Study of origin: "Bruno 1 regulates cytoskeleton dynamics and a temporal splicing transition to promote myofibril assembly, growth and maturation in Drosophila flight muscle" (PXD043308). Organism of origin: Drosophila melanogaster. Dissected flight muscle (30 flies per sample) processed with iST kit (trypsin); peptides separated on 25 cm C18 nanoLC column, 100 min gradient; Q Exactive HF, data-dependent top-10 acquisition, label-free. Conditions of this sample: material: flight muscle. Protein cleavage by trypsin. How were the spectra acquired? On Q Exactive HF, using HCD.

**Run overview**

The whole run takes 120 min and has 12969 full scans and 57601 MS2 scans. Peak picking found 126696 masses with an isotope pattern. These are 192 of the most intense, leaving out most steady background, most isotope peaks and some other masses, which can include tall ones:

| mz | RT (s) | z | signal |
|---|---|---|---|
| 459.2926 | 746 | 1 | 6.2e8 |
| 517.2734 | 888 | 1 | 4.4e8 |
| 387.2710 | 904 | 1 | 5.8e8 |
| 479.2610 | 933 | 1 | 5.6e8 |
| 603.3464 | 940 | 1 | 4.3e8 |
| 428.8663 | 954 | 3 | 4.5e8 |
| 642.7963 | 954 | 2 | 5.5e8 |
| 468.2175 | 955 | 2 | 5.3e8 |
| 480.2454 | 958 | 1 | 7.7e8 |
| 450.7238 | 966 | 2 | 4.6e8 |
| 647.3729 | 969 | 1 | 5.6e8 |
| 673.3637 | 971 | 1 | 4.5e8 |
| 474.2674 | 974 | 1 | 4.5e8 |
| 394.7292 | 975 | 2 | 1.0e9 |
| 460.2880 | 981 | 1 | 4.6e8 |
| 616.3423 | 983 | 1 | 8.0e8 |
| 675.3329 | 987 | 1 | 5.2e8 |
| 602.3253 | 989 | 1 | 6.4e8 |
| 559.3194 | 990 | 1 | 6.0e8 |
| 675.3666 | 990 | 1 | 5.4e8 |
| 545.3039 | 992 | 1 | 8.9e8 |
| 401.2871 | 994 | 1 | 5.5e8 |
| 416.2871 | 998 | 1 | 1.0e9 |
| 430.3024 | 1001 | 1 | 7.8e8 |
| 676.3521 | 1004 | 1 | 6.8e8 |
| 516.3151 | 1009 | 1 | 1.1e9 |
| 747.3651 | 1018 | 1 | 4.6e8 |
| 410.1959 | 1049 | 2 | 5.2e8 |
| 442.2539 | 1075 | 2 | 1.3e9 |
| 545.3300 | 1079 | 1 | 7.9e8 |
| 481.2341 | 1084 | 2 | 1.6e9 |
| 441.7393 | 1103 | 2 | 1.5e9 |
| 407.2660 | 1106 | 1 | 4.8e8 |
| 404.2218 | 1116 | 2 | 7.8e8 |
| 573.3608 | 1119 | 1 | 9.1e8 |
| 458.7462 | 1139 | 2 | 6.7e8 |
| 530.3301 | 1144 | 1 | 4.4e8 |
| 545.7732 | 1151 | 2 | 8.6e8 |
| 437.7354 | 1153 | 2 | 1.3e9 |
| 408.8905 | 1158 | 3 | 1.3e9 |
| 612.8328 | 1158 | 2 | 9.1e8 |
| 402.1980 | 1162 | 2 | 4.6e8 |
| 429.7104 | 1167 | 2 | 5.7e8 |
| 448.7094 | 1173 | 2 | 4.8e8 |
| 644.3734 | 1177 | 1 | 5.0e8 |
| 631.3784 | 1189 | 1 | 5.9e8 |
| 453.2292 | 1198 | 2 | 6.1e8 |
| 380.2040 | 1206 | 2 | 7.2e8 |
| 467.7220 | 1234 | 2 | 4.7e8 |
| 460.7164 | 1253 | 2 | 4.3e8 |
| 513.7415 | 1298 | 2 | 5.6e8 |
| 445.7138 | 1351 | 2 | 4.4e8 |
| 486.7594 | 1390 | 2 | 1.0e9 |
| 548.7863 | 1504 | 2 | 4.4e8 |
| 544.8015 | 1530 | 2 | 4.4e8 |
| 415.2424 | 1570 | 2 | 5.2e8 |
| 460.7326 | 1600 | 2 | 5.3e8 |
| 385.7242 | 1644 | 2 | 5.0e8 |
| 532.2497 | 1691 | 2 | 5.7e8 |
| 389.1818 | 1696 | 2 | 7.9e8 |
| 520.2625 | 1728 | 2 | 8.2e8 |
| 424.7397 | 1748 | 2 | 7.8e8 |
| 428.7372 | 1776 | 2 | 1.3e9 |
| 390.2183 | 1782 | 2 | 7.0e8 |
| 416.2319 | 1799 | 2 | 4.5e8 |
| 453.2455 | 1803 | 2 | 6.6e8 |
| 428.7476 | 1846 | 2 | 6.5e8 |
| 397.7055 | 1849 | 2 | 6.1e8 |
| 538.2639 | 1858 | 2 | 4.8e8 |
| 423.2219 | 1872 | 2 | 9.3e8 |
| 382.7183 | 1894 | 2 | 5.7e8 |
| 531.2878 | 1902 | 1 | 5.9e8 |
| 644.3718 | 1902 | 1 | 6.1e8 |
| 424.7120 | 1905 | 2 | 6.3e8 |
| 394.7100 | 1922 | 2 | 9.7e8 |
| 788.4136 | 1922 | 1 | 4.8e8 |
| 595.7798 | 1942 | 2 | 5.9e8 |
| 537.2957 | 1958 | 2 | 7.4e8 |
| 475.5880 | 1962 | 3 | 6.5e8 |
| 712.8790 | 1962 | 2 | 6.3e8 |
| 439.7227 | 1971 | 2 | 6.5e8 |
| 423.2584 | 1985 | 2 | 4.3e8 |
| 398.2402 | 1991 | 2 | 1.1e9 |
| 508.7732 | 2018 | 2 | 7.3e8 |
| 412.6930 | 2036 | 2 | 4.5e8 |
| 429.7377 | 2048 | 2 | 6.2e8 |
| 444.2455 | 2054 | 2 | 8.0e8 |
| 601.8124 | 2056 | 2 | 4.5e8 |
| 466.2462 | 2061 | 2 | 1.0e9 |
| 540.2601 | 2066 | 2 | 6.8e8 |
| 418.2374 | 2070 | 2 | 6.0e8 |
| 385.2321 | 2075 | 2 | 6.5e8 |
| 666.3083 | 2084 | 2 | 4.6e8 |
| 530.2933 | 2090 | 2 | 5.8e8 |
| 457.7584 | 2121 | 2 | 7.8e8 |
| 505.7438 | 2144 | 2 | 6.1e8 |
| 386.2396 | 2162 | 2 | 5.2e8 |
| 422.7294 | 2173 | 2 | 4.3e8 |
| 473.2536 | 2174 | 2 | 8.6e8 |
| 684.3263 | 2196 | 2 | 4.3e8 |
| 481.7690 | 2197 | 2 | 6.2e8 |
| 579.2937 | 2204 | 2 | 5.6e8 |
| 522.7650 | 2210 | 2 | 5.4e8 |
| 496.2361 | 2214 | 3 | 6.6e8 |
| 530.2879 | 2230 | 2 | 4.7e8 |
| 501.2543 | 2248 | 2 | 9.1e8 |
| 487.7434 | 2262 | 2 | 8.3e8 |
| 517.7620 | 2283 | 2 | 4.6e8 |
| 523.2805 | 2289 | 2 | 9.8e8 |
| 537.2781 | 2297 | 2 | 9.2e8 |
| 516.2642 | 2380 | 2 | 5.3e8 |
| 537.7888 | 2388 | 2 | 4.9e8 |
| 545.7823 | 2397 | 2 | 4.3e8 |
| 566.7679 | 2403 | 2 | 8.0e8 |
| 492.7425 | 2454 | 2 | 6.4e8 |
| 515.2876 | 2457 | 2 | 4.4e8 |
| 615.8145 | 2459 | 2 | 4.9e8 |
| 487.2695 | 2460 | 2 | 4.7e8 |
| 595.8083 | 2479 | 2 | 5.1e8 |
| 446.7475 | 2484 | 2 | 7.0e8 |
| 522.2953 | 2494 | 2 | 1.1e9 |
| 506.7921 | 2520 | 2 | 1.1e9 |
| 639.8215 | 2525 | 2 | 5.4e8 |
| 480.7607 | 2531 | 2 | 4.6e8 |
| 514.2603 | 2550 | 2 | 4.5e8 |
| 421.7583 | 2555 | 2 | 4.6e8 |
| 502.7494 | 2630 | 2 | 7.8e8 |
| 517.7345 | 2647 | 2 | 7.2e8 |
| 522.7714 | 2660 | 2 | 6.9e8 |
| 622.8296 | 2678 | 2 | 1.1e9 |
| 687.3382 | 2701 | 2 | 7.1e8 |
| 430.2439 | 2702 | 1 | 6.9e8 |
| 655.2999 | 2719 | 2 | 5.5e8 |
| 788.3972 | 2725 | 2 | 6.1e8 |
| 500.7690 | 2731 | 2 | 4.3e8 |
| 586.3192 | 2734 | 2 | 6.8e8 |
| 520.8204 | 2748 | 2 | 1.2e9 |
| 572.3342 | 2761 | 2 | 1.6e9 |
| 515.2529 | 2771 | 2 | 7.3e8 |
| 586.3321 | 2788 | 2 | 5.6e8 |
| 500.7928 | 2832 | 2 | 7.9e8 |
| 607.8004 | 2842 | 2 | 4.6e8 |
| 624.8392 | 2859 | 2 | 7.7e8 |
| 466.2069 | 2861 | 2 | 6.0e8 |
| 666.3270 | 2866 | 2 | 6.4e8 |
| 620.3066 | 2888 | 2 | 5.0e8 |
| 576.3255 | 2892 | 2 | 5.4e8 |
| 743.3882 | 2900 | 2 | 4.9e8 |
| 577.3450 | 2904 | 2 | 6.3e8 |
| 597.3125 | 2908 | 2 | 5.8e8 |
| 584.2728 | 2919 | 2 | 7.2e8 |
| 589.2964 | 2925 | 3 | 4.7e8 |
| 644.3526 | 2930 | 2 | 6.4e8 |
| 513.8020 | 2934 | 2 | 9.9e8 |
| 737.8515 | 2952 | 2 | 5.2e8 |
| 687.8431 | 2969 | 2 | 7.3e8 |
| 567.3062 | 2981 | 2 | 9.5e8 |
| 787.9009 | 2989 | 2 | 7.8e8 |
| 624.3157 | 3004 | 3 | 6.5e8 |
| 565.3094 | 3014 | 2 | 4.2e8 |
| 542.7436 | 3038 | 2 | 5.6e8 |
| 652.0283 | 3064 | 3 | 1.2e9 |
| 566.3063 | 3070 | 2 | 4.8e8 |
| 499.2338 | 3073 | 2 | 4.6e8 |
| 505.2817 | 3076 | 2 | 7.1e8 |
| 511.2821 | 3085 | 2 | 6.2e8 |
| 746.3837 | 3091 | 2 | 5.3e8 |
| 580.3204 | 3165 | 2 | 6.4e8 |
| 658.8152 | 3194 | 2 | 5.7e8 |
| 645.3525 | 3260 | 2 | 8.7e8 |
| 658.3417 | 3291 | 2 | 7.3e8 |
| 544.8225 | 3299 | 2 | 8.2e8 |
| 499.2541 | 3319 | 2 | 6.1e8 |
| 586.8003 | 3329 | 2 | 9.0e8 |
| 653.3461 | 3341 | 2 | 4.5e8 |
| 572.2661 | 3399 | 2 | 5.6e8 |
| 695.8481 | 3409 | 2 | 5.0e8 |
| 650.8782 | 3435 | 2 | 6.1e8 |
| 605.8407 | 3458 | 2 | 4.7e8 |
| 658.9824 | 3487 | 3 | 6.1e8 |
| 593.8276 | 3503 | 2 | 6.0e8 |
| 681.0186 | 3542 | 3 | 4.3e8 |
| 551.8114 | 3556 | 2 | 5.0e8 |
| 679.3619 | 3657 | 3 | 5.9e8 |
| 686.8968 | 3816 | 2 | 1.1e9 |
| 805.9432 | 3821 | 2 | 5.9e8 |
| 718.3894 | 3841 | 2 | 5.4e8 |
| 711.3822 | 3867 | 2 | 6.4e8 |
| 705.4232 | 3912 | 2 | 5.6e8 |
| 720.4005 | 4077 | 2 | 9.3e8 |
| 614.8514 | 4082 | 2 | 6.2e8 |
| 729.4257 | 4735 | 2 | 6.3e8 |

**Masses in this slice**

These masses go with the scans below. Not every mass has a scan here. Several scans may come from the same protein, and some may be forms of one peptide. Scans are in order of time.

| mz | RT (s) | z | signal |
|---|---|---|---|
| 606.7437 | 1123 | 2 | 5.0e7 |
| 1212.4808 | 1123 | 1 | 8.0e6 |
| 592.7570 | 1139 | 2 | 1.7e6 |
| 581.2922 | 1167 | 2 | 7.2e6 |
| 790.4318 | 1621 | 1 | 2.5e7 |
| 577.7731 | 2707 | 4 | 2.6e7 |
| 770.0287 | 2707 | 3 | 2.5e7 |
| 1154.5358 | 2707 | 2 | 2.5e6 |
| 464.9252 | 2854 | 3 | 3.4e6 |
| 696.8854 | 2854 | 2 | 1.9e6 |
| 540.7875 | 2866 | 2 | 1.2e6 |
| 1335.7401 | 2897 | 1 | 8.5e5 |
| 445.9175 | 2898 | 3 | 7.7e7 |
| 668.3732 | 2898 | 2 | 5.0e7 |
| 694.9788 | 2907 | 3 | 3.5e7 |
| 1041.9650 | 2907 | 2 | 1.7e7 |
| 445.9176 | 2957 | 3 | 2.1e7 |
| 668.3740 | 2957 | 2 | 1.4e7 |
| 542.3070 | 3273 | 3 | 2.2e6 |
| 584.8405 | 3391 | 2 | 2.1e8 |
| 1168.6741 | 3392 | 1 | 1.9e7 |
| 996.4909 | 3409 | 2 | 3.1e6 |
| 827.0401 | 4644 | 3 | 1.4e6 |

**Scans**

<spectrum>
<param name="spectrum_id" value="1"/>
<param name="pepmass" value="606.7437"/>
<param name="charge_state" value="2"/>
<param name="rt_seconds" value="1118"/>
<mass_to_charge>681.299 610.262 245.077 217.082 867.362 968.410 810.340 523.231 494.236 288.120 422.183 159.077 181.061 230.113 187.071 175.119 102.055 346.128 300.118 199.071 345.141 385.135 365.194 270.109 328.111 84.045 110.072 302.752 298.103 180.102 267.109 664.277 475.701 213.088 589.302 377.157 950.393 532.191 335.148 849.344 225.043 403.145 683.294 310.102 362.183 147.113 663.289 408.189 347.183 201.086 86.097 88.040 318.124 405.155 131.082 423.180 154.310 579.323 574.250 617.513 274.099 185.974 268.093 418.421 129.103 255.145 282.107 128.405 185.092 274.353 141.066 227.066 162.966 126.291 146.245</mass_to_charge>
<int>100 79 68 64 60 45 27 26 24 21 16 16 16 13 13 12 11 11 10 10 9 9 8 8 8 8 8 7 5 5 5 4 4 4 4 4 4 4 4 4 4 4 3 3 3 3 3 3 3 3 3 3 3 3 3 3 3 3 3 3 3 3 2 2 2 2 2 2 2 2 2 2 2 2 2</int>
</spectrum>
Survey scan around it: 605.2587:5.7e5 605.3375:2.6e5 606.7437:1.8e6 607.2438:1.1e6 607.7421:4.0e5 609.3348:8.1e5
Interpretation: DETGEASTSC(+57.02)R
Confidence in the match: very strong, 99%
Other candidates: nothing close
Source protein: Stretchin-Mlck, isoform R (Strn-Mlck, A1ZA73)
Fragment ions: 175.119 (y1), 335.148 (y2), 422.183 (y3), 523.231 (y4), 610.262 (y5), 681.299 (y6), 810.340 (y7), 867.362 (y8), 968.410 (y9), 245.077 (b2), 346.128 (b3), 403.145 (b4), 532.191 (b5), 405.155 (y3-NH3), 663.289 (y6-H2O), 664.277 (y6-NH3), 849.344 (y8-H2O), 950.393 (y9-H2O), 475.701 (y9-H2O^2+), 227.066 (b2-H2O), 328.111 (b3-H2O), 385.135 (b4-H2O), 88.040 (a1), 217.082 (a2), 131.082 (int. TG-CO), 141.066 (int. TG-H2O), 159.077 (int. TG), 187.071 (int. GE), 201.086 (int. EA), 270.109 (int. ETG-H2O), 288.120 (int. ETG), 345.141 (int. GEAS), 84.045 (E-H2O immonium), 102.055 (E immonium)

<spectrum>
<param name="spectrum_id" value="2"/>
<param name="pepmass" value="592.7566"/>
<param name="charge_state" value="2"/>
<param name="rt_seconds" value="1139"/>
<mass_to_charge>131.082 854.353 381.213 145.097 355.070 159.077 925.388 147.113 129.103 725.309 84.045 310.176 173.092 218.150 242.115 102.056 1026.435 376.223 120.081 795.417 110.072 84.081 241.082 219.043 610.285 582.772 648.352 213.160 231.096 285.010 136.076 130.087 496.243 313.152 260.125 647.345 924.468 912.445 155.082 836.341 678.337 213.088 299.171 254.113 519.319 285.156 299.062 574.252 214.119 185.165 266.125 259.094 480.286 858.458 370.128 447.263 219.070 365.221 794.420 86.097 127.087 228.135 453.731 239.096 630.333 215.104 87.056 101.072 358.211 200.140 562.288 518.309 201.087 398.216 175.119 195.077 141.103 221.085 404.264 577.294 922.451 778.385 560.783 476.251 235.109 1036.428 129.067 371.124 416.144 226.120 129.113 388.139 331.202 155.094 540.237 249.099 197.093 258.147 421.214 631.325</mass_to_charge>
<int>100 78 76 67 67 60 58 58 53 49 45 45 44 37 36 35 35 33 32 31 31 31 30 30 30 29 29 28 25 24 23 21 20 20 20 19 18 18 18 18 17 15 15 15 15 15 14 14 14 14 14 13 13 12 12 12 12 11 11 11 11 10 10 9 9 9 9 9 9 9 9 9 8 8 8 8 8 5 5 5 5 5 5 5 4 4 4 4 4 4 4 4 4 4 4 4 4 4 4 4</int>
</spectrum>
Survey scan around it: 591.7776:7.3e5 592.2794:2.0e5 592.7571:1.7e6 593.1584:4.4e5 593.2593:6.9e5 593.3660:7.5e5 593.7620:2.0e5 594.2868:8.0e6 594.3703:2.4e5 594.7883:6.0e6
Interpretation: SATAEDNGEYK
Confidence in the match: very strong, 99%
Other candidates: nothing close
Source protein: Stretchin-Mlck, isoform R (Strn-Mlck, A1ZA73)
Fragment ions: 147.113 (y1), 310.176 (y2), 496.243 (y4), 610.285 (y5), 725.309 (y6), 854.353 (y7), 925.388 (y8), 1026.435 (y9), 159.077 (b2), 260.125 (b3), 129.103 (y1-H2O), 130.087 (y1-NH3), 836.341 (y7-H2O), 540.237 (y10-H2O^2+), 242.115 (b3-H2O), 313.152 (b4-H2O), 131.082 (a2), 416.144 (int. EDNG), 84.045 (E-H2O immonium), 84.081 (K-NH3 immonium), 87.056 (N immonium), 102.056 (E immonium), 136.076 (Y immonium)

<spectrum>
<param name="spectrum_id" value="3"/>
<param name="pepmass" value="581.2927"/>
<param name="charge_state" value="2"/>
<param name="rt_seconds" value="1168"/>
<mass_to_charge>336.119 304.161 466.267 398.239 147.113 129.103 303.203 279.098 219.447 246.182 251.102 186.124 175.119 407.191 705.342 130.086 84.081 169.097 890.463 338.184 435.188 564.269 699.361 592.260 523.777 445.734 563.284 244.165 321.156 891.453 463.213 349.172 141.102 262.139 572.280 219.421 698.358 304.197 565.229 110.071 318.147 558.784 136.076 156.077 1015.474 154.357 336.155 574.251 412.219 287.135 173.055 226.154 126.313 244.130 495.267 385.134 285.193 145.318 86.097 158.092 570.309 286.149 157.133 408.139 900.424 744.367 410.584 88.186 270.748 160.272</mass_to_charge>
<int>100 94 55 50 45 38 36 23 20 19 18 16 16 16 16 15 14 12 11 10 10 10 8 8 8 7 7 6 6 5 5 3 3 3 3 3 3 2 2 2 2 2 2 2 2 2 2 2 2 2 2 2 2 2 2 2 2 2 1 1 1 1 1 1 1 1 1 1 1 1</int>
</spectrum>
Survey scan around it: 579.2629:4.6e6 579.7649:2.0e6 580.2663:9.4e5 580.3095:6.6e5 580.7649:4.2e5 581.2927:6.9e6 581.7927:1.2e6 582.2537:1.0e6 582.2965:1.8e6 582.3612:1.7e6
Interpretation: DGVK(+57.02)IENSDK
Confidence in the match: moderate, 75%
Other candidates: nothing close
Source protein: Stretchin-Mlck, isoform R (Strn-Mlck, A1ZA73), if the peptide is right
Fragment ions: 147.113 (y1), 262.139 (y2), 349.172 (y3), 463.213 (y4), 592.260 (y5), 705.342 (y6), 890.463 (y7), 445.734 (y7^2+), 495.267 (y8^2+), 523.777 (y9^2+), 173.055 (b2), 699.361 (b6), 1015.474 (b9), 129.103 (y1-H2O), 130.086 (y1-NH3), 574.251 (y5-H2O), 244.130 (a3), 572.280 (precursor-H2O^2+), 84.081 (K-NH3 immonium), 86.097 (L/I immonium)

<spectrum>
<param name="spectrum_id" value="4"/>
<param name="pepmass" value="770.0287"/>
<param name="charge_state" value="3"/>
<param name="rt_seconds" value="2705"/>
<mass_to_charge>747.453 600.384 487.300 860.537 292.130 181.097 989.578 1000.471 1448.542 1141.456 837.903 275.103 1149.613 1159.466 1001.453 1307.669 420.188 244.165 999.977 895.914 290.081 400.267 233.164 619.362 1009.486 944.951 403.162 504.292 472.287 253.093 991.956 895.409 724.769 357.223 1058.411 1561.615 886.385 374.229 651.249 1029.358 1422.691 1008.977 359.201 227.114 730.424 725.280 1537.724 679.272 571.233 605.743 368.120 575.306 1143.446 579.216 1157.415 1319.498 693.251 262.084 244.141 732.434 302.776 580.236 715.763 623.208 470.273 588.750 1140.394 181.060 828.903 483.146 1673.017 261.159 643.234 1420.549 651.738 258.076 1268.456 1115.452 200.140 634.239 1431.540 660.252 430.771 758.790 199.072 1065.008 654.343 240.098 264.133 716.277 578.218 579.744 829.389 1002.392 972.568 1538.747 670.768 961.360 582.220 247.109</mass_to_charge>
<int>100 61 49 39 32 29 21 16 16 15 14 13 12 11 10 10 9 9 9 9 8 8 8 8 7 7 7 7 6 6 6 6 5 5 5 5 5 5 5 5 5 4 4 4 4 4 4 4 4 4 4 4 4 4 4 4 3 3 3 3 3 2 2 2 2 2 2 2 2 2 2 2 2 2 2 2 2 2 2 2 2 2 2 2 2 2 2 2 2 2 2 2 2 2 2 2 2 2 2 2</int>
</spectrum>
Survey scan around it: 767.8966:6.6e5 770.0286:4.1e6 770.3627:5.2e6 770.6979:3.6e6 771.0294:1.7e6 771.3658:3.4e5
Interpretation: YQQVDHDDGTC(+57.02)ELFISRPK
Confidence in the match: very strong, 99%
Other candidates: nothing close
Source protein: Stretchin-Mlck, isoform R (Strn-Mlck, A1ZA73)
Fragment ions: 244.165 (y2), 400.267 (y3), 487.300 (y4), 600.384 (y5), 747.453 (y6), 374.229 (y6^2+), 860.537 (y7), 430.771 (y7^2+), 989.578 (y8), 1149.613 (y9), 575.306 (y9^2+), 1307.669 (y11), 654.343 (y11^2+), 1537.724 (y13), 837.903 (y14^2+), 895.409 (y15^2+), 944.951 (y16^2+), 1008.977 (y17^2+), 292.130 (b2), 420.188 (b3), 1058.411 (b9), 1159.466 (b10), 580.236 (b10^2+), 1319.498 (b11), 660.252 (b11^2+), 1448.542 (b12), 724.769 (b12^2+), 1561.615 (b13), 470.273 (y4-NH3), 730.424 (y6-NH3), 828.903 (y14-H2O^2+), 829.389 (y14-NH3^2+), 999.977 (y17-H2O^2+), 1000.471 (y17-NH3^2+), 275.103 (b2-NH3), 403.162 (b3-NH3), 1141.456 (b10-H2O), 571.233 (b10-H2O^2+), 651.249 (b11-H2O^2+), 651.738 (b11-NH3^2+), 715.763 (b12-H2O^2+), 264.133 (a2), 1420.549 (a12), 233.164 (int. LF-CO), 244.141 (int. SR), 253.093 (int. DH), 261.159 (int. LF), 262.084 (int. TC(+57.02)), 290.081 (int. C(+57.02)E), 357.223 (int. ISR), 368.120 (int. DHD), 483.146 (int. DHDD), 504.292 (int. FISR), 895.914 (y15^2+ iso1), 1009.486 (y17^2+ iso1)

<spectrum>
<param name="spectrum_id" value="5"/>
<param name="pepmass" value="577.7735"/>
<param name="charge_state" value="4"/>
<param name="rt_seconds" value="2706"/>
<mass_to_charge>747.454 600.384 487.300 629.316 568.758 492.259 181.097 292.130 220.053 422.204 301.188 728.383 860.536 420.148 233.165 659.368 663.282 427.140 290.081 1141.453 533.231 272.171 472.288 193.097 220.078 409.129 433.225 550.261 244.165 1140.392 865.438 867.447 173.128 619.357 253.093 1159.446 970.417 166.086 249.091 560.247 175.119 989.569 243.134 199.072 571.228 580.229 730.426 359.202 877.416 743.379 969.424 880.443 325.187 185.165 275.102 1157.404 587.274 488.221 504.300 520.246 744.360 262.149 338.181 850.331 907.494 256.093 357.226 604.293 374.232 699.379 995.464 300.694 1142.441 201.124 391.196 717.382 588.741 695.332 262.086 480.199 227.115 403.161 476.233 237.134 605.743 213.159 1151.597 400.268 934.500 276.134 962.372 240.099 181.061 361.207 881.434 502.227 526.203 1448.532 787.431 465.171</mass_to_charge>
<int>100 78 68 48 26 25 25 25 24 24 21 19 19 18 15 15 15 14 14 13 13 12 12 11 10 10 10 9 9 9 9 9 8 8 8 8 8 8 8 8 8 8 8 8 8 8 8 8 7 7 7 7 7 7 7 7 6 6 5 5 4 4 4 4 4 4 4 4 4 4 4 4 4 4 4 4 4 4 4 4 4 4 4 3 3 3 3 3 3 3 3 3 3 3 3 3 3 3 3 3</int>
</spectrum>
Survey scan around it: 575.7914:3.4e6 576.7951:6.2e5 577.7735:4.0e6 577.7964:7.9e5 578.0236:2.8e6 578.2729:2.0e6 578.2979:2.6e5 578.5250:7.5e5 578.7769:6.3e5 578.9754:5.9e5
Same neutral mass as scan 4, in a different charge state and at about the same time. The peaks in common include scan 4's y2, y3, y4, y5, y6, y6^2+, y7 and y8.
Interpretation: YQQVDHDDGTC(+57.02)ELFISRPK
Confidence in the match: very strong, 99%
Other candidates: nothing close
Source protein: Stretchin-Mlck, isoform R (Strn-Mlck, A1ZA73)
Fragment ions: 244.165 (y2), 400.268 (y3), 487.300 (y4), 600.384 (y5), 300.694 (y5^2+), 747.454 (y6), 374.232 (y6^2+), 860.536 (y7), 989.569 (y8), 292.130 (b2), 1159.446 (b10), 580.229 (b10^2+), 1448.532 (b12), 730.426 (y6-NH3), 275.102 (b2-NH3), 403.161 (b3-NH3), 502.227 (b4-NH3), 1141.453 (b10-H2O), 1142.441 (b10-NH3), 571.228 (b10-H2O^2+), 357.226 (int. ISR)

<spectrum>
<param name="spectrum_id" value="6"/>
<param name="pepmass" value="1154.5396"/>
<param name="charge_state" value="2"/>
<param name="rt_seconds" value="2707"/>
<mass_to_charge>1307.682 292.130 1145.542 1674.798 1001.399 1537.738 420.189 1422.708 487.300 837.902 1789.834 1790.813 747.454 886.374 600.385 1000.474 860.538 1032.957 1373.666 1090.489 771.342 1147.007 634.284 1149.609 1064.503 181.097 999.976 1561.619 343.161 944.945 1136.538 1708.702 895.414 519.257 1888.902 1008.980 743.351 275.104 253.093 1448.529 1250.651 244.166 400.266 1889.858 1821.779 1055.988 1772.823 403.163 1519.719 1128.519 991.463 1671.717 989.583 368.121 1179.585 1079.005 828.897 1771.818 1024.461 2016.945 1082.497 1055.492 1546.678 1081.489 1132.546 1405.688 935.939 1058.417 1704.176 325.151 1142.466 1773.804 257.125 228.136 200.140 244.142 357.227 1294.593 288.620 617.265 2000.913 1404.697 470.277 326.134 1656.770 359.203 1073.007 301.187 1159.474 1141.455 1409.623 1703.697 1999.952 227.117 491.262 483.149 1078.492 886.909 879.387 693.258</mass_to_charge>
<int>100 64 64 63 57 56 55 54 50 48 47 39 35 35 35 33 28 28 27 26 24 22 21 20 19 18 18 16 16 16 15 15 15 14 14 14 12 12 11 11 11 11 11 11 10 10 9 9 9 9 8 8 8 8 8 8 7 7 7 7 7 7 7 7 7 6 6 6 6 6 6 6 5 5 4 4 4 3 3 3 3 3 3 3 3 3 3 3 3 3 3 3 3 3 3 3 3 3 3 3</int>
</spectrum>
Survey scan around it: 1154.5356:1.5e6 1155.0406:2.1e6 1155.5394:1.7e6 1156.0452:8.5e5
The same neutral mass as scan 5, at another charge and at about the same time. Recurring here: scan 5's b12, y2, y3, y4, y5, y6, y7 and y8.
Interpretation: YQQVDHDDGTC(+57.02)ELFISRPK
Confidence in the match: very strong, 99%
Other candidates: nothing close
Source protein: Stretchin-Mlck, isoform R (Strn-Mlck, A1ZA73)
Fragment ions: 244.166 (y2), 400.266 (y3), 487.300 (y4), 600.385 (y5), 747.454 (y6), 860.538 (y7), 989.583 (y8), 1149.609 (y9), 1250.651 (y10), 1307.682 (y11), 1422.708 (y12), 1537.738 (y13), 1674.798 (y14), 837.902 (y14^2+), 1789.834 (y15), 895.414 (y15^2+), 1888.902 (y16), 944.945 (y16^2+), 2016.945 (y17), 1008.980 (y17^2+), 1073.007 (y18^2+), 292.130 (b2), 420.189 (b3), 519.257 (b4), 634.284 (b5), 771.342 (b6), 886.374 (b7), 1001.399 (b8), 1058.417 (b9), 1159.474 (b10), 1448.529 (b12), 1561.619 (b13), 1708.702 (b14), 1821.779 (b15), 1032.957 (b17^2+), 1081.489 (b18^2+), 470.277 (y4-NH3), 1404.697 (y12-H2O), 1405.688 (y12-NH3), 1519.719 (y13-H2O), 1656.770 (y14-H2O), 828.897 (y14-H2O^2+), 1771.818 (y15-H2O), 886.909 (y15-NH3^2+), 935.939 (y16-H2O^2+), 999.976 (y17-H2O^2+), 1000.474 (y17-NH3^2+), 1064.503 (y18-NH3^2+), 275.104 (b2-NH3), 403.163 (b3-NH3), 617.265 (b5-NH3), 1141.455 (b10-H2O), 491.262 (a4), 743.351 (a6), 1145.542 (precursor-H2O^2+), 200.140 (int. QV-CO), 228.136 (int. QV), 244.142 (int. SR), 253.093 (int. DH), 257.125 (int. QQ), 343.161 (int. QVD), 357.227 (int. ISR), 368.121 (int. DHD), 483.149 (int. DHDD), 1772.823 (y15-H2O iso1)

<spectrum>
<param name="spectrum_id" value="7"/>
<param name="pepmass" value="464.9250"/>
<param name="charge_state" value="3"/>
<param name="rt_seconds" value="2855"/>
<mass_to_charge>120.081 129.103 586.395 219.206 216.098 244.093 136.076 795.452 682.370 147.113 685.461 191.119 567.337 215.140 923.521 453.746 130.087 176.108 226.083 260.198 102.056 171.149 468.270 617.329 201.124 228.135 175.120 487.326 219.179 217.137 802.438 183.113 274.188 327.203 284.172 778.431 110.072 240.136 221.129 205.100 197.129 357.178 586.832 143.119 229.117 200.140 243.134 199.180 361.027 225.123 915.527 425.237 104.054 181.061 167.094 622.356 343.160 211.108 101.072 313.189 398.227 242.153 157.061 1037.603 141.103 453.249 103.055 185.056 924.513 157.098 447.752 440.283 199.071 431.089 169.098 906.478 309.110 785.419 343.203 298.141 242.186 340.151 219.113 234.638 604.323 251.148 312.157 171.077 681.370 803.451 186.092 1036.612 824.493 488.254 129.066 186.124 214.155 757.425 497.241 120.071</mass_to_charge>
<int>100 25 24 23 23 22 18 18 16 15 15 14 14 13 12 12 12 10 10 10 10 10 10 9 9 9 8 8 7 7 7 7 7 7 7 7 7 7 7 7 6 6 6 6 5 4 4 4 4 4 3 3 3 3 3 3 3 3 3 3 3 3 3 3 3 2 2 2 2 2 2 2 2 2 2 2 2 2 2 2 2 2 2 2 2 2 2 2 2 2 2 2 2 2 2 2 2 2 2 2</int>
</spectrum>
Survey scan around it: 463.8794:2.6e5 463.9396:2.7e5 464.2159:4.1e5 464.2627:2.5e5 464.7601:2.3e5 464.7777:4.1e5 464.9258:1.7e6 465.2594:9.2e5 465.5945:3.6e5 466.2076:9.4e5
Interpretation: INELQLDVH(+57.02)VR
Confidence in the match: strong, 90%
Other candidates: nothing close
Source protein: Stretchin-Mlck, isoform R (Strn-Mlck, A1ZA73)
Fragment ions: 175.120 (y1), 274.188 (y2), 468.270 (y3), 234.638 (y3^2+), 567.337 (y4), 284.172 (y4^2+), 682.370 (y5), 795.452 (y6), 398.227 (y6^2+), 923.521 (y7), 228.135 (b2), 357.178 (b3), 778.431 (y6-NH3), 906.478 (y7-NH3), 453.249 (y7-H2O^2+), 453.746 (y7-NH3^2+), 211.108 (b2-NH3), 340.151 (b3-NH3), 200.140 (a2), 101.072 (Q immonium), 102.056 (E immonium), 110.072 (H immonium)

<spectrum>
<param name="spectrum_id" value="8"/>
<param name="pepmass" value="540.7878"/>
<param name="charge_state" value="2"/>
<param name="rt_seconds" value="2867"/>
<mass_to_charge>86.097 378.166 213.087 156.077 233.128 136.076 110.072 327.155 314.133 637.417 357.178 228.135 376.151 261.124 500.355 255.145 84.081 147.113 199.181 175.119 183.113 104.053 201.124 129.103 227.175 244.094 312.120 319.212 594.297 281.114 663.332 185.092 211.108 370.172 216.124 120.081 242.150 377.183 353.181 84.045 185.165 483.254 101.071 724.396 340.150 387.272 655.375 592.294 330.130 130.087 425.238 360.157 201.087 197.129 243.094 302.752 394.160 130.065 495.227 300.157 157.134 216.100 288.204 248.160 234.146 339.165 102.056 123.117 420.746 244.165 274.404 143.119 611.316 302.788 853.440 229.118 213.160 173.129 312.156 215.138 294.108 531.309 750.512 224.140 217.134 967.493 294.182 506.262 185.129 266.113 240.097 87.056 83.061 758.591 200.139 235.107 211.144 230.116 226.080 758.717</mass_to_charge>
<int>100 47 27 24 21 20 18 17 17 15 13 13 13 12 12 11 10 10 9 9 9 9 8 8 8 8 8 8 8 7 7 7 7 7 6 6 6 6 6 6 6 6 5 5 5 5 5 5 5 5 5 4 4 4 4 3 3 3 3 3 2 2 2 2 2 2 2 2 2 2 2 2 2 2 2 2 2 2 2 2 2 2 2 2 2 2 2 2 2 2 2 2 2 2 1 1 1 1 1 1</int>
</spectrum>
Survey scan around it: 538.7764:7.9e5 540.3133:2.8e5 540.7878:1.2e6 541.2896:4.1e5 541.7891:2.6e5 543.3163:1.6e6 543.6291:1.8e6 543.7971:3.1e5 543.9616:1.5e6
Compared with scan 7, the neutral mass is about 312.19 Da lighter. Recurring here: scan 7's b2 and b3. Moved by the same mass: that scan's y3 to 156.077 (y1 here), y4 to 255.145 (y2 here), y5 to 370.172 (y3 here), y6 to 483.254 (y4 here), y7 to 611.316 (y5 here).
Interpretation: INELQLDVH
Confidence in the match: very strong, 99%
Other candidates: nothing close
Source protein: Stretchin-Mlck, isoform R (Strn-Mlck, A1ZA73)
Fragment ions: 156.077 (y1), 255.145 (y2), 370.172 (y3), 483.254 (y4), 611.316 (y5), 724.396 (y6), 853.440 (y7), 967.493 (y8), 228.135 (b2), 357.178 (b3), 233.128 (y4-H2O^2+), 211.108 (b2-NH3), 339.165 (b3-H2O), 340.150 (b3-NH3), 200.139 (a2), 84.045 (E-H2O immonium), 86.097 (L/I immonium), 87.056 (N immonium), 101.071 (Q immonium), 102.056 (E immonium), 110.072 (H immonium)

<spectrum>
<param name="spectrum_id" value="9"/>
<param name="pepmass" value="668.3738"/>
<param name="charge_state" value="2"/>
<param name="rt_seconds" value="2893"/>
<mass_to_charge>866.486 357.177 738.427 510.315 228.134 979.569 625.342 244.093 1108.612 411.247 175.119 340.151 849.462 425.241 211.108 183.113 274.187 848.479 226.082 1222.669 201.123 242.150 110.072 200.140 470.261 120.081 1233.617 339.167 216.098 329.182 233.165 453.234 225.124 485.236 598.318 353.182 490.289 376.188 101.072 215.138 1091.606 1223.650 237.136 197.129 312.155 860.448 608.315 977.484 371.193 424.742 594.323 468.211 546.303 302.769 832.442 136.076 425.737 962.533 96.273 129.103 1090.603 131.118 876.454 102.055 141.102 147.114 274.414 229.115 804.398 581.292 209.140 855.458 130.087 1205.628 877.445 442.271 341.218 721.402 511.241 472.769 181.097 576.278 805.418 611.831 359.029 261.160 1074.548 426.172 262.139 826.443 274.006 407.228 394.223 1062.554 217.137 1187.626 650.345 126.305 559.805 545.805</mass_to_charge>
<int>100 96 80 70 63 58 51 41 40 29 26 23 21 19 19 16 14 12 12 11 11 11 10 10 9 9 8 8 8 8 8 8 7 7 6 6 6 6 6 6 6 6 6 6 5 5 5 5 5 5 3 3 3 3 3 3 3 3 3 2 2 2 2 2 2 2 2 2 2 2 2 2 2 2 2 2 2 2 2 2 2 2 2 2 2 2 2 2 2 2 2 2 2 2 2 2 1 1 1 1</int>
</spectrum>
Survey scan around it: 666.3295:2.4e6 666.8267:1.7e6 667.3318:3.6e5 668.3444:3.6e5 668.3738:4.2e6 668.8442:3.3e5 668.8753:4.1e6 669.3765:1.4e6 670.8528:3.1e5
Relative to scan 7, this peptide measures about 57.02 Da lighter. Shared peaks include scan 7's b2, b3, y1 and y2. Moved by the same mass: scan 7's y3 to 411.247, y4 to 510.315, y5 to 625.342, y6 to 738.427, y7 to 866.486.
Interpretation: INELQLDVHVR
Confidence in the match: very strong, 99%
Other candidates: nothing close
Source protein: Stretchin-Mlck, isoform R (Strn-Mlck, A1ZA73)
Fragment ions: 175.119 (y1), 274.187 (y2), 411.247 (y3), 510.315 (y4), 625.342 (y5), 738.427 (y6), 866.486 (y7), 979.569 (y8), 490.289 (y8^2+), 1108.612 (y9), 611.831 (y10^2+), 228.134 (b2), 357.177 (b3), 470.261 (b4), 598.318 (b5), 1062.554 (b9), 394.223 (y3-NH3), 608.315 (y5-NH3), 721.402 (y6-NH3), 848.479 (y7-H2O), 849.462 (y7-NH3), 424.742 (y7-H2O^2+), 1090.603 (y9-H2O), 545.805 (y9-H2O^2+), 1205.628 (y10-NH3), 211.108 (b2-NH3), 339.167 (b3-H2O), 340.151 (b3-NH3), 453.234 (b4-NH3), 581.292 (b5-NH3), 200.140 (a2), 329.182 (a3), 209.140 (int. VH-CO), 216.098 (int. NE-CO), 226.082 (int. NE-H2O), 237.136 (int. VH), 242.150 (int. LQ), 244.093 (int. NE), 353.182 (int. ELQ-H2O), 371.193 (int. ELQ), 485.236 (int. NELQ), 101.072 (Q immonium), 102.055 (E immonium), 110.072 (H immonium)

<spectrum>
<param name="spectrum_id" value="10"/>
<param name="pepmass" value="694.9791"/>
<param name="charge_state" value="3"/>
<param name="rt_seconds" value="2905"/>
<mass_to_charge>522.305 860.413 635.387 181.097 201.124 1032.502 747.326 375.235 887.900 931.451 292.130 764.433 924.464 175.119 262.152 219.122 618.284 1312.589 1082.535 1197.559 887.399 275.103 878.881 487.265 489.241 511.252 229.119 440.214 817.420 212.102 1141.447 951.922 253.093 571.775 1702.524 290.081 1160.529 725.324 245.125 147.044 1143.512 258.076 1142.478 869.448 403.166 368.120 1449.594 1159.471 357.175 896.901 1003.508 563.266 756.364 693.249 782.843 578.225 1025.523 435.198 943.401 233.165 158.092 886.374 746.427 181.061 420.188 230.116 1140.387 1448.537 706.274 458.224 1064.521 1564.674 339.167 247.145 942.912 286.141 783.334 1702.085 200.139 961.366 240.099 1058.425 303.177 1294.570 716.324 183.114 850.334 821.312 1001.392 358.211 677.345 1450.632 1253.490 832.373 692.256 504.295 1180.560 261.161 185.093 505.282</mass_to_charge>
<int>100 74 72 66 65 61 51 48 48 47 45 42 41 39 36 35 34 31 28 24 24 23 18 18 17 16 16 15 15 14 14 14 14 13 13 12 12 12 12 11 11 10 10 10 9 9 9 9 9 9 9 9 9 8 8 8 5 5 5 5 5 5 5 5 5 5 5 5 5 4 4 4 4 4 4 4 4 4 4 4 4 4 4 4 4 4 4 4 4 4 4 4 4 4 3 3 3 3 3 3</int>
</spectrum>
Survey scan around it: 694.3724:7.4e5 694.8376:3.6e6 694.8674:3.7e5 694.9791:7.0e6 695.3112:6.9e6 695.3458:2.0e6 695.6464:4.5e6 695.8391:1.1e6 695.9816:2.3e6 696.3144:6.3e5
Relative to scan 4, the neutral mass is about 225.15 Da lighter. Recurring here: that scan's b2, b3, b9, b10 and b12. Moved by the same mass: that scan's y3 to 175.119 (y1 here), y4 to 262.152 (y2 here), y5 to 375.235 (y3 here), y6 to 522.305 (y4 here), y7 to 635.387 (y5 here).
Interpretation: YQQVDHDDGTC(+57.02)ELFISR
Confidence in the match: very strong, 99%
Other candidates: nothing close
Source protein: Stretchin-Mlck, isoform R (Strn-Mlck, A1ZA73)
Fragment ions: 175.119 (y1), 262.152 (y2), 375.235 (y3), 522.305 (y4), 635.387 (y5), 764.433 (y6), 924.464 (y7), 1025.523 (y8), 1082.535 (y9), 1197.559 (y10), 1312.589 (y11), 725.324 (y12^2+), 1564.674 (y13), 782.843 (y13^2+), 832.373 (y14^2+), 292.130 (b2), 420.188 (b3), 886.374 (b7), 1001.392 (b8), 1058.425 (b9), 1159.471 (b10), 1448.537 (b12), 158.092 (y1-NH3), 245.125 (y2-NH3), 358.211 (y3-NH3), 504.295 (y4-H2O), 505.282 (y4-NH3), 746.427 (y6-H2O), 1064.521 (y9-H2O), 1294.570 (y11-H2O), 716.324 (y12-H2O^2+), 887.399 (y15-H2O^2+), 887.900 (y15-NH3^2+), 951.922 (y16-NH3^2+), 275.103 (b2-NH3), 403.166 (b3-NH3), 1141.447 (b10-H2O), 183.114 (int. IS-H2O), 201.124 (int. IS), 233.165 (int. LF-CO), 253.093 (int. DH), 261.161 (int. LF), 290.081 (int. C(+57.02)E), 368.120 (int. DHD)

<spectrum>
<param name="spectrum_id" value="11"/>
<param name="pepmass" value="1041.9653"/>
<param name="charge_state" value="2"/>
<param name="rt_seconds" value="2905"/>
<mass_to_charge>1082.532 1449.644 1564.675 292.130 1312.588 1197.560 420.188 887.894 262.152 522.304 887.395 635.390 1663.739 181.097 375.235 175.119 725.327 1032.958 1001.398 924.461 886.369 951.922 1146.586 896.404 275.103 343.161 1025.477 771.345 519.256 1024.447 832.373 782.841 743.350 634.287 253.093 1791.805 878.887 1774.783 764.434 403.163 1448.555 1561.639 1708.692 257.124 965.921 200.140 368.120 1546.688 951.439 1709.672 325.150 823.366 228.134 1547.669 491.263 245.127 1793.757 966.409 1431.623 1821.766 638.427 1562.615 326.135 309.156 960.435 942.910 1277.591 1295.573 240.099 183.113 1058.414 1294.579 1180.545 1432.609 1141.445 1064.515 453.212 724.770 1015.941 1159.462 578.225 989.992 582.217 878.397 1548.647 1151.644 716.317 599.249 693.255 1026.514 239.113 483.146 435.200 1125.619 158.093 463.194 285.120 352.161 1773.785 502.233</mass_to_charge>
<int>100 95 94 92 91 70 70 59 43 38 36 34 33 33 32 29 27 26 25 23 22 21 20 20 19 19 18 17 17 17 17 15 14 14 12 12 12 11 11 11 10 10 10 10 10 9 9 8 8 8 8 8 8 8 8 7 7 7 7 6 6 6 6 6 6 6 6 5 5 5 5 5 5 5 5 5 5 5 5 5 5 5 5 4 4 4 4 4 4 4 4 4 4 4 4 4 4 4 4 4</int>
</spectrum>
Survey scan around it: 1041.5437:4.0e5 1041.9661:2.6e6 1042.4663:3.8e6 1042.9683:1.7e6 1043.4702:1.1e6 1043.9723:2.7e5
The same neutral mass as scan 10, in a different charge state and at about the same time. Recurring here: scan 10's y7, y9, y10, y11, y12^2+, y13, y13^2+ and y14^2+.
Interpretation: YQQVDHDDGTC(+57.02)ELFISR
Confidence in the match: very strong, 99%
Other candidates: nothing close
Source protein: Stretchin-Mlck, isoform R (Strn-Mlck, A1ZA73)
Fragment ions: 175.119 (y1), 262.152 (y2), 375.235 (y3), 522.304 (y4), 635.390 (y5), 764.434 (y6), 924.461 (y7), 1082.532 (y9), 1197.560 (y10), 1312.588 (y11), 1449.644 (y12), 725.327 (y12^2+), 1564.675 (y13), 782.841 (y13^2+), 1663.739 (y14), 832.373 (y14^2+), 1791.805 (y15), 896.404 (y15^2+), 960.435 (y16^2+), 292.130 (b2), 420.188 (b3), 519.256 (b4), 634.287 (b5), 771.345 (b6), 886.369 (b7), 1001.398 (b8), 1058.414 (b9), 1159.462 (b10), 724.770 (b12^2+), 1561.639 (b13), 1708.692 (b14), 1821.766 (b15), 158.093 (y1-NH3), 245.127 (y2-NH3), 1064.515 (y9-H2O), 1294.579 (y11-H2O), 1431.623 (y12-H2O), 1432.609 (y12-NH3), 716.317 (y12-H2O^2+), 823.366 (y14-H2O^2+), 1773.785 (y15-H2O), 1774.783 (y15-NH3), 887.395 (y15-H2O^2+), 887.894 (y15-NH3^2+), 951.922 (y16-NH3^2+), 275.103 (b2-NH3), 403.163 (b3-NH3), 502.233 (b4-NH3), 491.263 (a4), 743.350 (a6), 1032.958 (precursor-H2O^2+), 200.140 (int. QV-CO), 228.134 (int. QV), 253.093 (int. DH), 257.124 (int. QQ), 343.161 (int. QVD), 352.161 (int. VDH), 368.120 (int. DHD), 483.146 (int. DHDD), 1295.573 (y11-H2O iso1)

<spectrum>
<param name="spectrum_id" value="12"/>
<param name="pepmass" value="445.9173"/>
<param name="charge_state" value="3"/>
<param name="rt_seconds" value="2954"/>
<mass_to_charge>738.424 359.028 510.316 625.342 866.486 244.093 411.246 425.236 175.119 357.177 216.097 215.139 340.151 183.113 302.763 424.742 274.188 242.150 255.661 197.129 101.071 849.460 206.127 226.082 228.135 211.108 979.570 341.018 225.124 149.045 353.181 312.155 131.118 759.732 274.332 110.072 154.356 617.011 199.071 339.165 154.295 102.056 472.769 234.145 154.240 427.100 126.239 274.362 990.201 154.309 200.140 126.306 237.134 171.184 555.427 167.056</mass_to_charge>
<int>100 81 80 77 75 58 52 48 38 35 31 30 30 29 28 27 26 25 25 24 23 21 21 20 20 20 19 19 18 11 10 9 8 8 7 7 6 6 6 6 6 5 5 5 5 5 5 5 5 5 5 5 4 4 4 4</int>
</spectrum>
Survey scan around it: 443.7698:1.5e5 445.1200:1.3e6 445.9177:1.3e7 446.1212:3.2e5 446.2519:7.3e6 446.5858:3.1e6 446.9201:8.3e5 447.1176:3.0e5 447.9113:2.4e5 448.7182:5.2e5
The same neutral mass as scan 9, at another charge. Recurring here: that scan's y1, y2, y3, y4, y5, y6, y7 and y8.
Interpretation: INELQLDVHVR
Confidence in the match: very strong, 99%
Other candidates: nothing close
Source protein: Stretchin-Mlck, isoform R (Strn-Mlck, A1ZA73)
Fragment ions: 175.119 (y1), 274.188 (y2), 411.246 (y3), 206.127 (y3^2+), 510.316 (y4), 255.661 (y4^2+), 625.342 (y5), 738.424 (y6), 866.486 (y7), 979.570 (y8), 228.135 (b2), 357.177 (b3), 849.460 (y7-NH3), 424.742 (y7-H2O^2+), 425.236 (y7-NH3^2+), 211.108 (b2-NH3), 339.165 (b3-H2O), 340.151 (b3-NH3), 200.140 (a2), 216.097 (int. NE-CO), 226.082 (int. NE-H2O), 237.134 (int. VH), 242.150 (int. LQ), 244.093 (int. NE), 101.071 (Q immonium), 102.056 (E immonium), 110.072 (H immonium)

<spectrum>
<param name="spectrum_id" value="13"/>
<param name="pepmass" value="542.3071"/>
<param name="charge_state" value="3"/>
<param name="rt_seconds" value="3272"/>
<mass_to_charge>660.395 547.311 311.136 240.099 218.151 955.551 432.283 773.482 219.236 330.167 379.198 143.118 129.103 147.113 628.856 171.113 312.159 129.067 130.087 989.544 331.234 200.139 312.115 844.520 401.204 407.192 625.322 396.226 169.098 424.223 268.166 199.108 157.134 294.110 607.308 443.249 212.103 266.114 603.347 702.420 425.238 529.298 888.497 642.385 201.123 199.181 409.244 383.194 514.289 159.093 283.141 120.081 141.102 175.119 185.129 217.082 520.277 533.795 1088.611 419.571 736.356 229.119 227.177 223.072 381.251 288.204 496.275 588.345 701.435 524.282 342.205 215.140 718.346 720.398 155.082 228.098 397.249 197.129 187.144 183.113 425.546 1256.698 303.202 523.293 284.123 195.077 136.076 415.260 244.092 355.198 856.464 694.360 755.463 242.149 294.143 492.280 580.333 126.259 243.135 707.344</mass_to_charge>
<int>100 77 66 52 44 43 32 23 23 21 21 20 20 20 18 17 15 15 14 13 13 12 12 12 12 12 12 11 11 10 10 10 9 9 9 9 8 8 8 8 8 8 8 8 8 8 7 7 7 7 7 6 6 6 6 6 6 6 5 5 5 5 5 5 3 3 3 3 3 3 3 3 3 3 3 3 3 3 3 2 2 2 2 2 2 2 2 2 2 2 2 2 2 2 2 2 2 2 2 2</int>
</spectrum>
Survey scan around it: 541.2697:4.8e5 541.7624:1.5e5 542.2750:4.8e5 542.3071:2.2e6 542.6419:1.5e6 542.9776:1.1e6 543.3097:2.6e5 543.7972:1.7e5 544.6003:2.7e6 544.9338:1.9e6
Interpretation: GLPTPAVTWVK(+57.02)DGVK
Confidence in the match: moderate, 75%
Other candidates: nothing close
Source protein: Stretchin-Mlck, isoform R (Strn-Mlck, A1ZA73), if the peptide is right
Fragment ions: 147.113 (y1), 303.202 (y3), 603.347 (y5), 702.420 (y6), 888.497 (y7), 989.544 (y8), 1088.611 (y9), 580.333 (y10^2+), 1256.698 (y11), 628.856 (y11^2+), 171.113 (b2), 268.166 (b3), 129.103 (y1-H2O), 130.087 (y1-NH3), 401.204 (y4-NH3), 143.118 (a2), 159.093 (W immonium)

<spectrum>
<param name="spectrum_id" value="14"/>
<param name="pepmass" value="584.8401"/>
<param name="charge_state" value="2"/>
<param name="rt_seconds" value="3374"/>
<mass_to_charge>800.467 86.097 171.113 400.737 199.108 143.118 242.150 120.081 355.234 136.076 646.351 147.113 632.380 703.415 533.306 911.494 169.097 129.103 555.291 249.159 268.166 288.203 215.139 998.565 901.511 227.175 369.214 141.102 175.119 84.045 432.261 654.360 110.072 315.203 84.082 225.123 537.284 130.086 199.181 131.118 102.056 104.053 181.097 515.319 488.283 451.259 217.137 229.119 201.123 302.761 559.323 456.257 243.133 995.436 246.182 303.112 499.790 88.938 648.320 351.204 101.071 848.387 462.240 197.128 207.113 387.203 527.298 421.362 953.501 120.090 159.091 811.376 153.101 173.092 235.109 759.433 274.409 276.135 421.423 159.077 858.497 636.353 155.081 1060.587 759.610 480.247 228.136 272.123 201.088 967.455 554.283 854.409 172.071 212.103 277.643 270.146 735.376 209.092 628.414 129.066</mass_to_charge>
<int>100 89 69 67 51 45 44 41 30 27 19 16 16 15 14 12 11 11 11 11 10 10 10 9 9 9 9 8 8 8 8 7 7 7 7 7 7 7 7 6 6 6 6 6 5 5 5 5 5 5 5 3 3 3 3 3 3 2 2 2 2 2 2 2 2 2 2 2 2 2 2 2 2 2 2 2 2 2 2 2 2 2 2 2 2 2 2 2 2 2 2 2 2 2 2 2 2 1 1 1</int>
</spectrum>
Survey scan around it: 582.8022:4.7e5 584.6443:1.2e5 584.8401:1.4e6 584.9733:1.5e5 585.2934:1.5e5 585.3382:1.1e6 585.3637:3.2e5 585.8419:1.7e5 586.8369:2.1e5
Interpretation: GLPTPAVTWVK
Confidence in the match: very strong, 99%
Other candidates: nothing close
Source protein: Stretchin-Mlck, isoform R (Strn-Mlck, A1ZA73)
Fragment ions: 147.113 (y1), 246.182 (y2), 432.261 (y3), 533.306 (y4), 632.380 (y5), 703.415 (y6), 800.467 (y7), 400.737 (y7^2+), 901.511 (y8), 451.259 (y8^2+), 998.565 (y9), 499.790 (y9^2+), 171.113 (b2), 268.166 (b3), 369.214 (b4), 129.103 (y1-H2O), 130.086 (y1-NH3), 153.101 (b2-H2O), 351.204 (b4-H2O), 143.118 (a2), 141.102 (int. PA-CO), 169.097 (int. PA), 181.097 (int. PT-H2O), 199.108 (int. PT), 201.123 (int. VT), 270.146 (int. TPA), 387.203 (int. VTW), 555.291 (int. PAVTW), 654.360 (int. PAVTWV), 84.082 (K-NH3 immonium), 86.097 (L/I immonium), 159.091 (W immonium)

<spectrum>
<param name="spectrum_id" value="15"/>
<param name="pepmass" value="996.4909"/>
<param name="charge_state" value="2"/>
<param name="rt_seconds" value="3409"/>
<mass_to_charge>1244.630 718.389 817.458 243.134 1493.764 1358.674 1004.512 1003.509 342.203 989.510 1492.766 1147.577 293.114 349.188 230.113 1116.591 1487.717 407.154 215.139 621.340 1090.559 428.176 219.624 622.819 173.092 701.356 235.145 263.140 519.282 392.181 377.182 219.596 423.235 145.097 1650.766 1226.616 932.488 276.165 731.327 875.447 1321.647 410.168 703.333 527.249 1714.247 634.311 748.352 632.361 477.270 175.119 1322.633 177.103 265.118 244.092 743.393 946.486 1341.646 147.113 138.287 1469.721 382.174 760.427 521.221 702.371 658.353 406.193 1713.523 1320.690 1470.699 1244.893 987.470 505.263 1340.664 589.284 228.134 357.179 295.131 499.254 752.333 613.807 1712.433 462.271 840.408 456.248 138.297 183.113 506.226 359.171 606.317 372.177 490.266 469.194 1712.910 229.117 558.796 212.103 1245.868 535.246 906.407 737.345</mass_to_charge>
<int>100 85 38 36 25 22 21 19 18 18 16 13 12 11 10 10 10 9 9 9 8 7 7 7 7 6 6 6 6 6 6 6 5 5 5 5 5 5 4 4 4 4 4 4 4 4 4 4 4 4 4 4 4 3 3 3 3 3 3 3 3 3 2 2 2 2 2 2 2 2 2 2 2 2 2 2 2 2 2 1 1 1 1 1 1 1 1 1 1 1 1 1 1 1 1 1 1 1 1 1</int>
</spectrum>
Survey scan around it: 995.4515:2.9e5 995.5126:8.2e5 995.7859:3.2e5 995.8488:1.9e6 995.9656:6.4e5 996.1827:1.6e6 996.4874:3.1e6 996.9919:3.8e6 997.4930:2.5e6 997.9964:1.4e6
Interpretation: LEVYENPGTGDVPPTFTR
Confidence in the match: very strong, 99%
Other candidates: nothing close
Source protein: Stretchin-Mlck, isoform R (Strn-Mlck, A1ZA73)
Fragment ions: 175.119 (y1), 276.165 (y2), 423.235 (y3), 621.340 (y5), 718.389 (y6), 817.458 (y7), 932.488 (y8), 989.510 (y9), 1090.559 (y10), 1147.577 (y11), 1244.630 (y12), 622.819 (y12^2+), 1358.674 (y13), 1487.717 (y14), 1650.766 (y15), 243.134 (b2), 342.203 (b3), 505.263 (b4), 634.311 (b5), 748.352 (b6), 1226.616 (y12-H2O), 613.807 (y12-H2O^2+), 1340.664 (y13-H2O), 1341.646 (y13-NH3), 1470.699 (y14-NH3), 731.327 (b6-NH3), 215.139 (a2), 477.270 (a4), 606.317 (a5), 212.103 (int. NP), 229.117 (int. EV), 235.145 (int. VY-CO), 244.092 (int. EN), 263.140 (int. VY), 265.118 (int. YE-CO), 293.114 (int. YE), 392.181 (int. EVY), 407.154 (int. YEN), 428.176 (int. PGTGD), 506.226 (int. VYEN), 521.221 (int. EVYE), 527.249 (int. PGTGDV)

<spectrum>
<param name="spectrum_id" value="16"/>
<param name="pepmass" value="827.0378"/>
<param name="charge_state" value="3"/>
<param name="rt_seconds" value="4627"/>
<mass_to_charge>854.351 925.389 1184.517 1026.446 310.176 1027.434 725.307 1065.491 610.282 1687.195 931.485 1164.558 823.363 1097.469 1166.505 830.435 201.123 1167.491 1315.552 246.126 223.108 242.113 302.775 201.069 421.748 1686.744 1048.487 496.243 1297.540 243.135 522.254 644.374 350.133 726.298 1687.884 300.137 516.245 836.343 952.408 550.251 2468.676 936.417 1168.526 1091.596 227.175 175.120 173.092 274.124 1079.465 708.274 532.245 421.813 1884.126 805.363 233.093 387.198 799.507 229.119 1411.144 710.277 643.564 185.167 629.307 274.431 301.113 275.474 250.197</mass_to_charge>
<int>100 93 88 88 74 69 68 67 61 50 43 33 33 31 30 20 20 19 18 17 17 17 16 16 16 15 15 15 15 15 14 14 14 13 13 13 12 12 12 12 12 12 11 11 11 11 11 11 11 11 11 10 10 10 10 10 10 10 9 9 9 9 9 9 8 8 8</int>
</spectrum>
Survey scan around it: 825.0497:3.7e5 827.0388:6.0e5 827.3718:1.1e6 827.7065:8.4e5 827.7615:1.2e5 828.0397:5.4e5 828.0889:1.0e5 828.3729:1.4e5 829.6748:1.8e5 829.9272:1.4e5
Compared with scan 2, this peptide measures about 1294.59 Da heavier. Shared peaks include scan 2's y2, y4, y5, y6, y7, y8 and y9.
Interpretation: YSEGLC(+57.02)LLEVMSATAEDNGEYK
Confidence in the match: very strong, 99%
Other candidates: nothing close
Source protein: Stretchin-Mlck, isoform R (Strn-Mlck, A1ZA73)
Fragment ions: 310.176 (y2), 496.243 (y4), 610.282 (y5), 725.307 (y6), 854.351 (y7), 925.389 (y8), 1026.446 (y9), 1097.469 (y10), 1184.517 (y11), 1315.552 (y12), 550.251 (b5), 710.277 (b6), 823.363 (b7), 1065.491 (b9), 1164.558 (b10), 708.274 (y6-NH3), 836.343 (y7-H2O), 1079.465 (y10-H2O), 1166.505 (y11-H2O), 1167.491 (y11-NH3), 1297.540 (y12-H2O), 233.093 (b2-H2O), 532.245 (b5-H2O), 805.363 (b7-H2O), 223.108 (a2), 522.254 (a5), 173.092 (int. AT), 201.123 (int. EV-CO), 227.175 (int. LL), 229.119 (int. EV), 243.135 (int. LE), 246.126 (int. LC(+57.02)-CO), 274.124 (int. LC(+57.02)), 301.113 (int. NGE), 350.133 (int. GEY), 516.245 (int. C(+57.02)LLE)

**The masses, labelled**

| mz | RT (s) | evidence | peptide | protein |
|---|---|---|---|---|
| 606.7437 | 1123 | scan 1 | DETGEASTSC(+57.02)R | Strn-Mlck |
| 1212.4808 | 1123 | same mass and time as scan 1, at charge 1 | DETGEASTSC(+57.02)R | Strn-Mlck |
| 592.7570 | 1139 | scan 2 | SATAEDNGEYK | Strn-Mlck |
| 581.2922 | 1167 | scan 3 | DGVK(+57.02)IENSDK (uncertain) | Strn-Mlck, if the peptide is right |
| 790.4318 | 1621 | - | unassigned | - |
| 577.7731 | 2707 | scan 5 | YQQVDHDDGTC(+57.02)ELFISRPK | Strn-Mlck |
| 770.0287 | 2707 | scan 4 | YQQVDHDDGTC(+57.02)ELFISRPK | Strn-Mlck |
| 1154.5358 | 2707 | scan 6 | YQQVDHDDGTC(+57.02)ELFISRPK | Strn-Mlck |
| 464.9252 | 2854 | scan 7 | INELQLDVH(+57.02)VR | Strn-Mlck |
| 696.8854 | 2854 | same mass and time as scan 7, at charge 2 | INELQLDVH(+57.02)VR | Strn-Mlck |
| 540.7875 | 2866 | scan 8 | INELQLDVH | Strn-Mlck |
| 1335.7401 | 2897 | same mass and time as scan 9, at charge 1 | INELQLDVHVR | Strn-Mlck |
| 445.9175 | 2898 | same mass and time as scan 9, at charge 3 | INELQLDVHVR | Strn-Mlck |
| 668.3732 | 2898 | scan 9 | INELQLDVHVR | Strn-Mlck |
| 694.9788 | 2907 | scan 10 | YQQVDHDDGTC(+57.02)ELFISR | Strn-Mlck |
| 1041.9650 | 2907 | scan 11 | YQQVDHDDGTC(+57.02)ELFISR | Strn-Mlck |
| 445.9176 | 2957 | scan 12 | INELQLDVHVR | Strn-Mlck |
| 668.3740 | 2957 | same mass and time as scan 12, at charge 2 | INELQLDVHVR | Strn-Mlck |
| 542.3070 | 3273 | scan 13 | GLPTPAVTWVK(+57.02)DGVK (uncertain) | Strn-Mlck, if the peptide is right |
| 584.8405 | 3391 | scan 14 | GLPTPAVTWVK | Strn-Mlck |
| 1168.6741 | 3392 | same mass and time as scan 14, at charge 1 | GLPTPAVTWVK | Strn-Mlck |
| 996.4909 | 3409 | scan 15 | LEVYENPGTGDVPPTFTR | Strn-Mlck |
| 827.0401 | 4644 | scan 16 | YSEGLC(+57.02)LLEVMSATAEDNGEYK | Strn-Mlck |

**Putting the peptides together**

- Scans 1, 2, 4, 5, 6, 7, 8, 9, 10, 11, 12, 14, 15 and 16: 9 peptides of Stretchin-Mlck, isoform R (Strn-Mlck, A1ZA73). These scans cover residues 1295-1316, 1321-1349, 1359-1380 and 1391-1409 of its 1918 residues. Scans 3 and 13 may belong here too.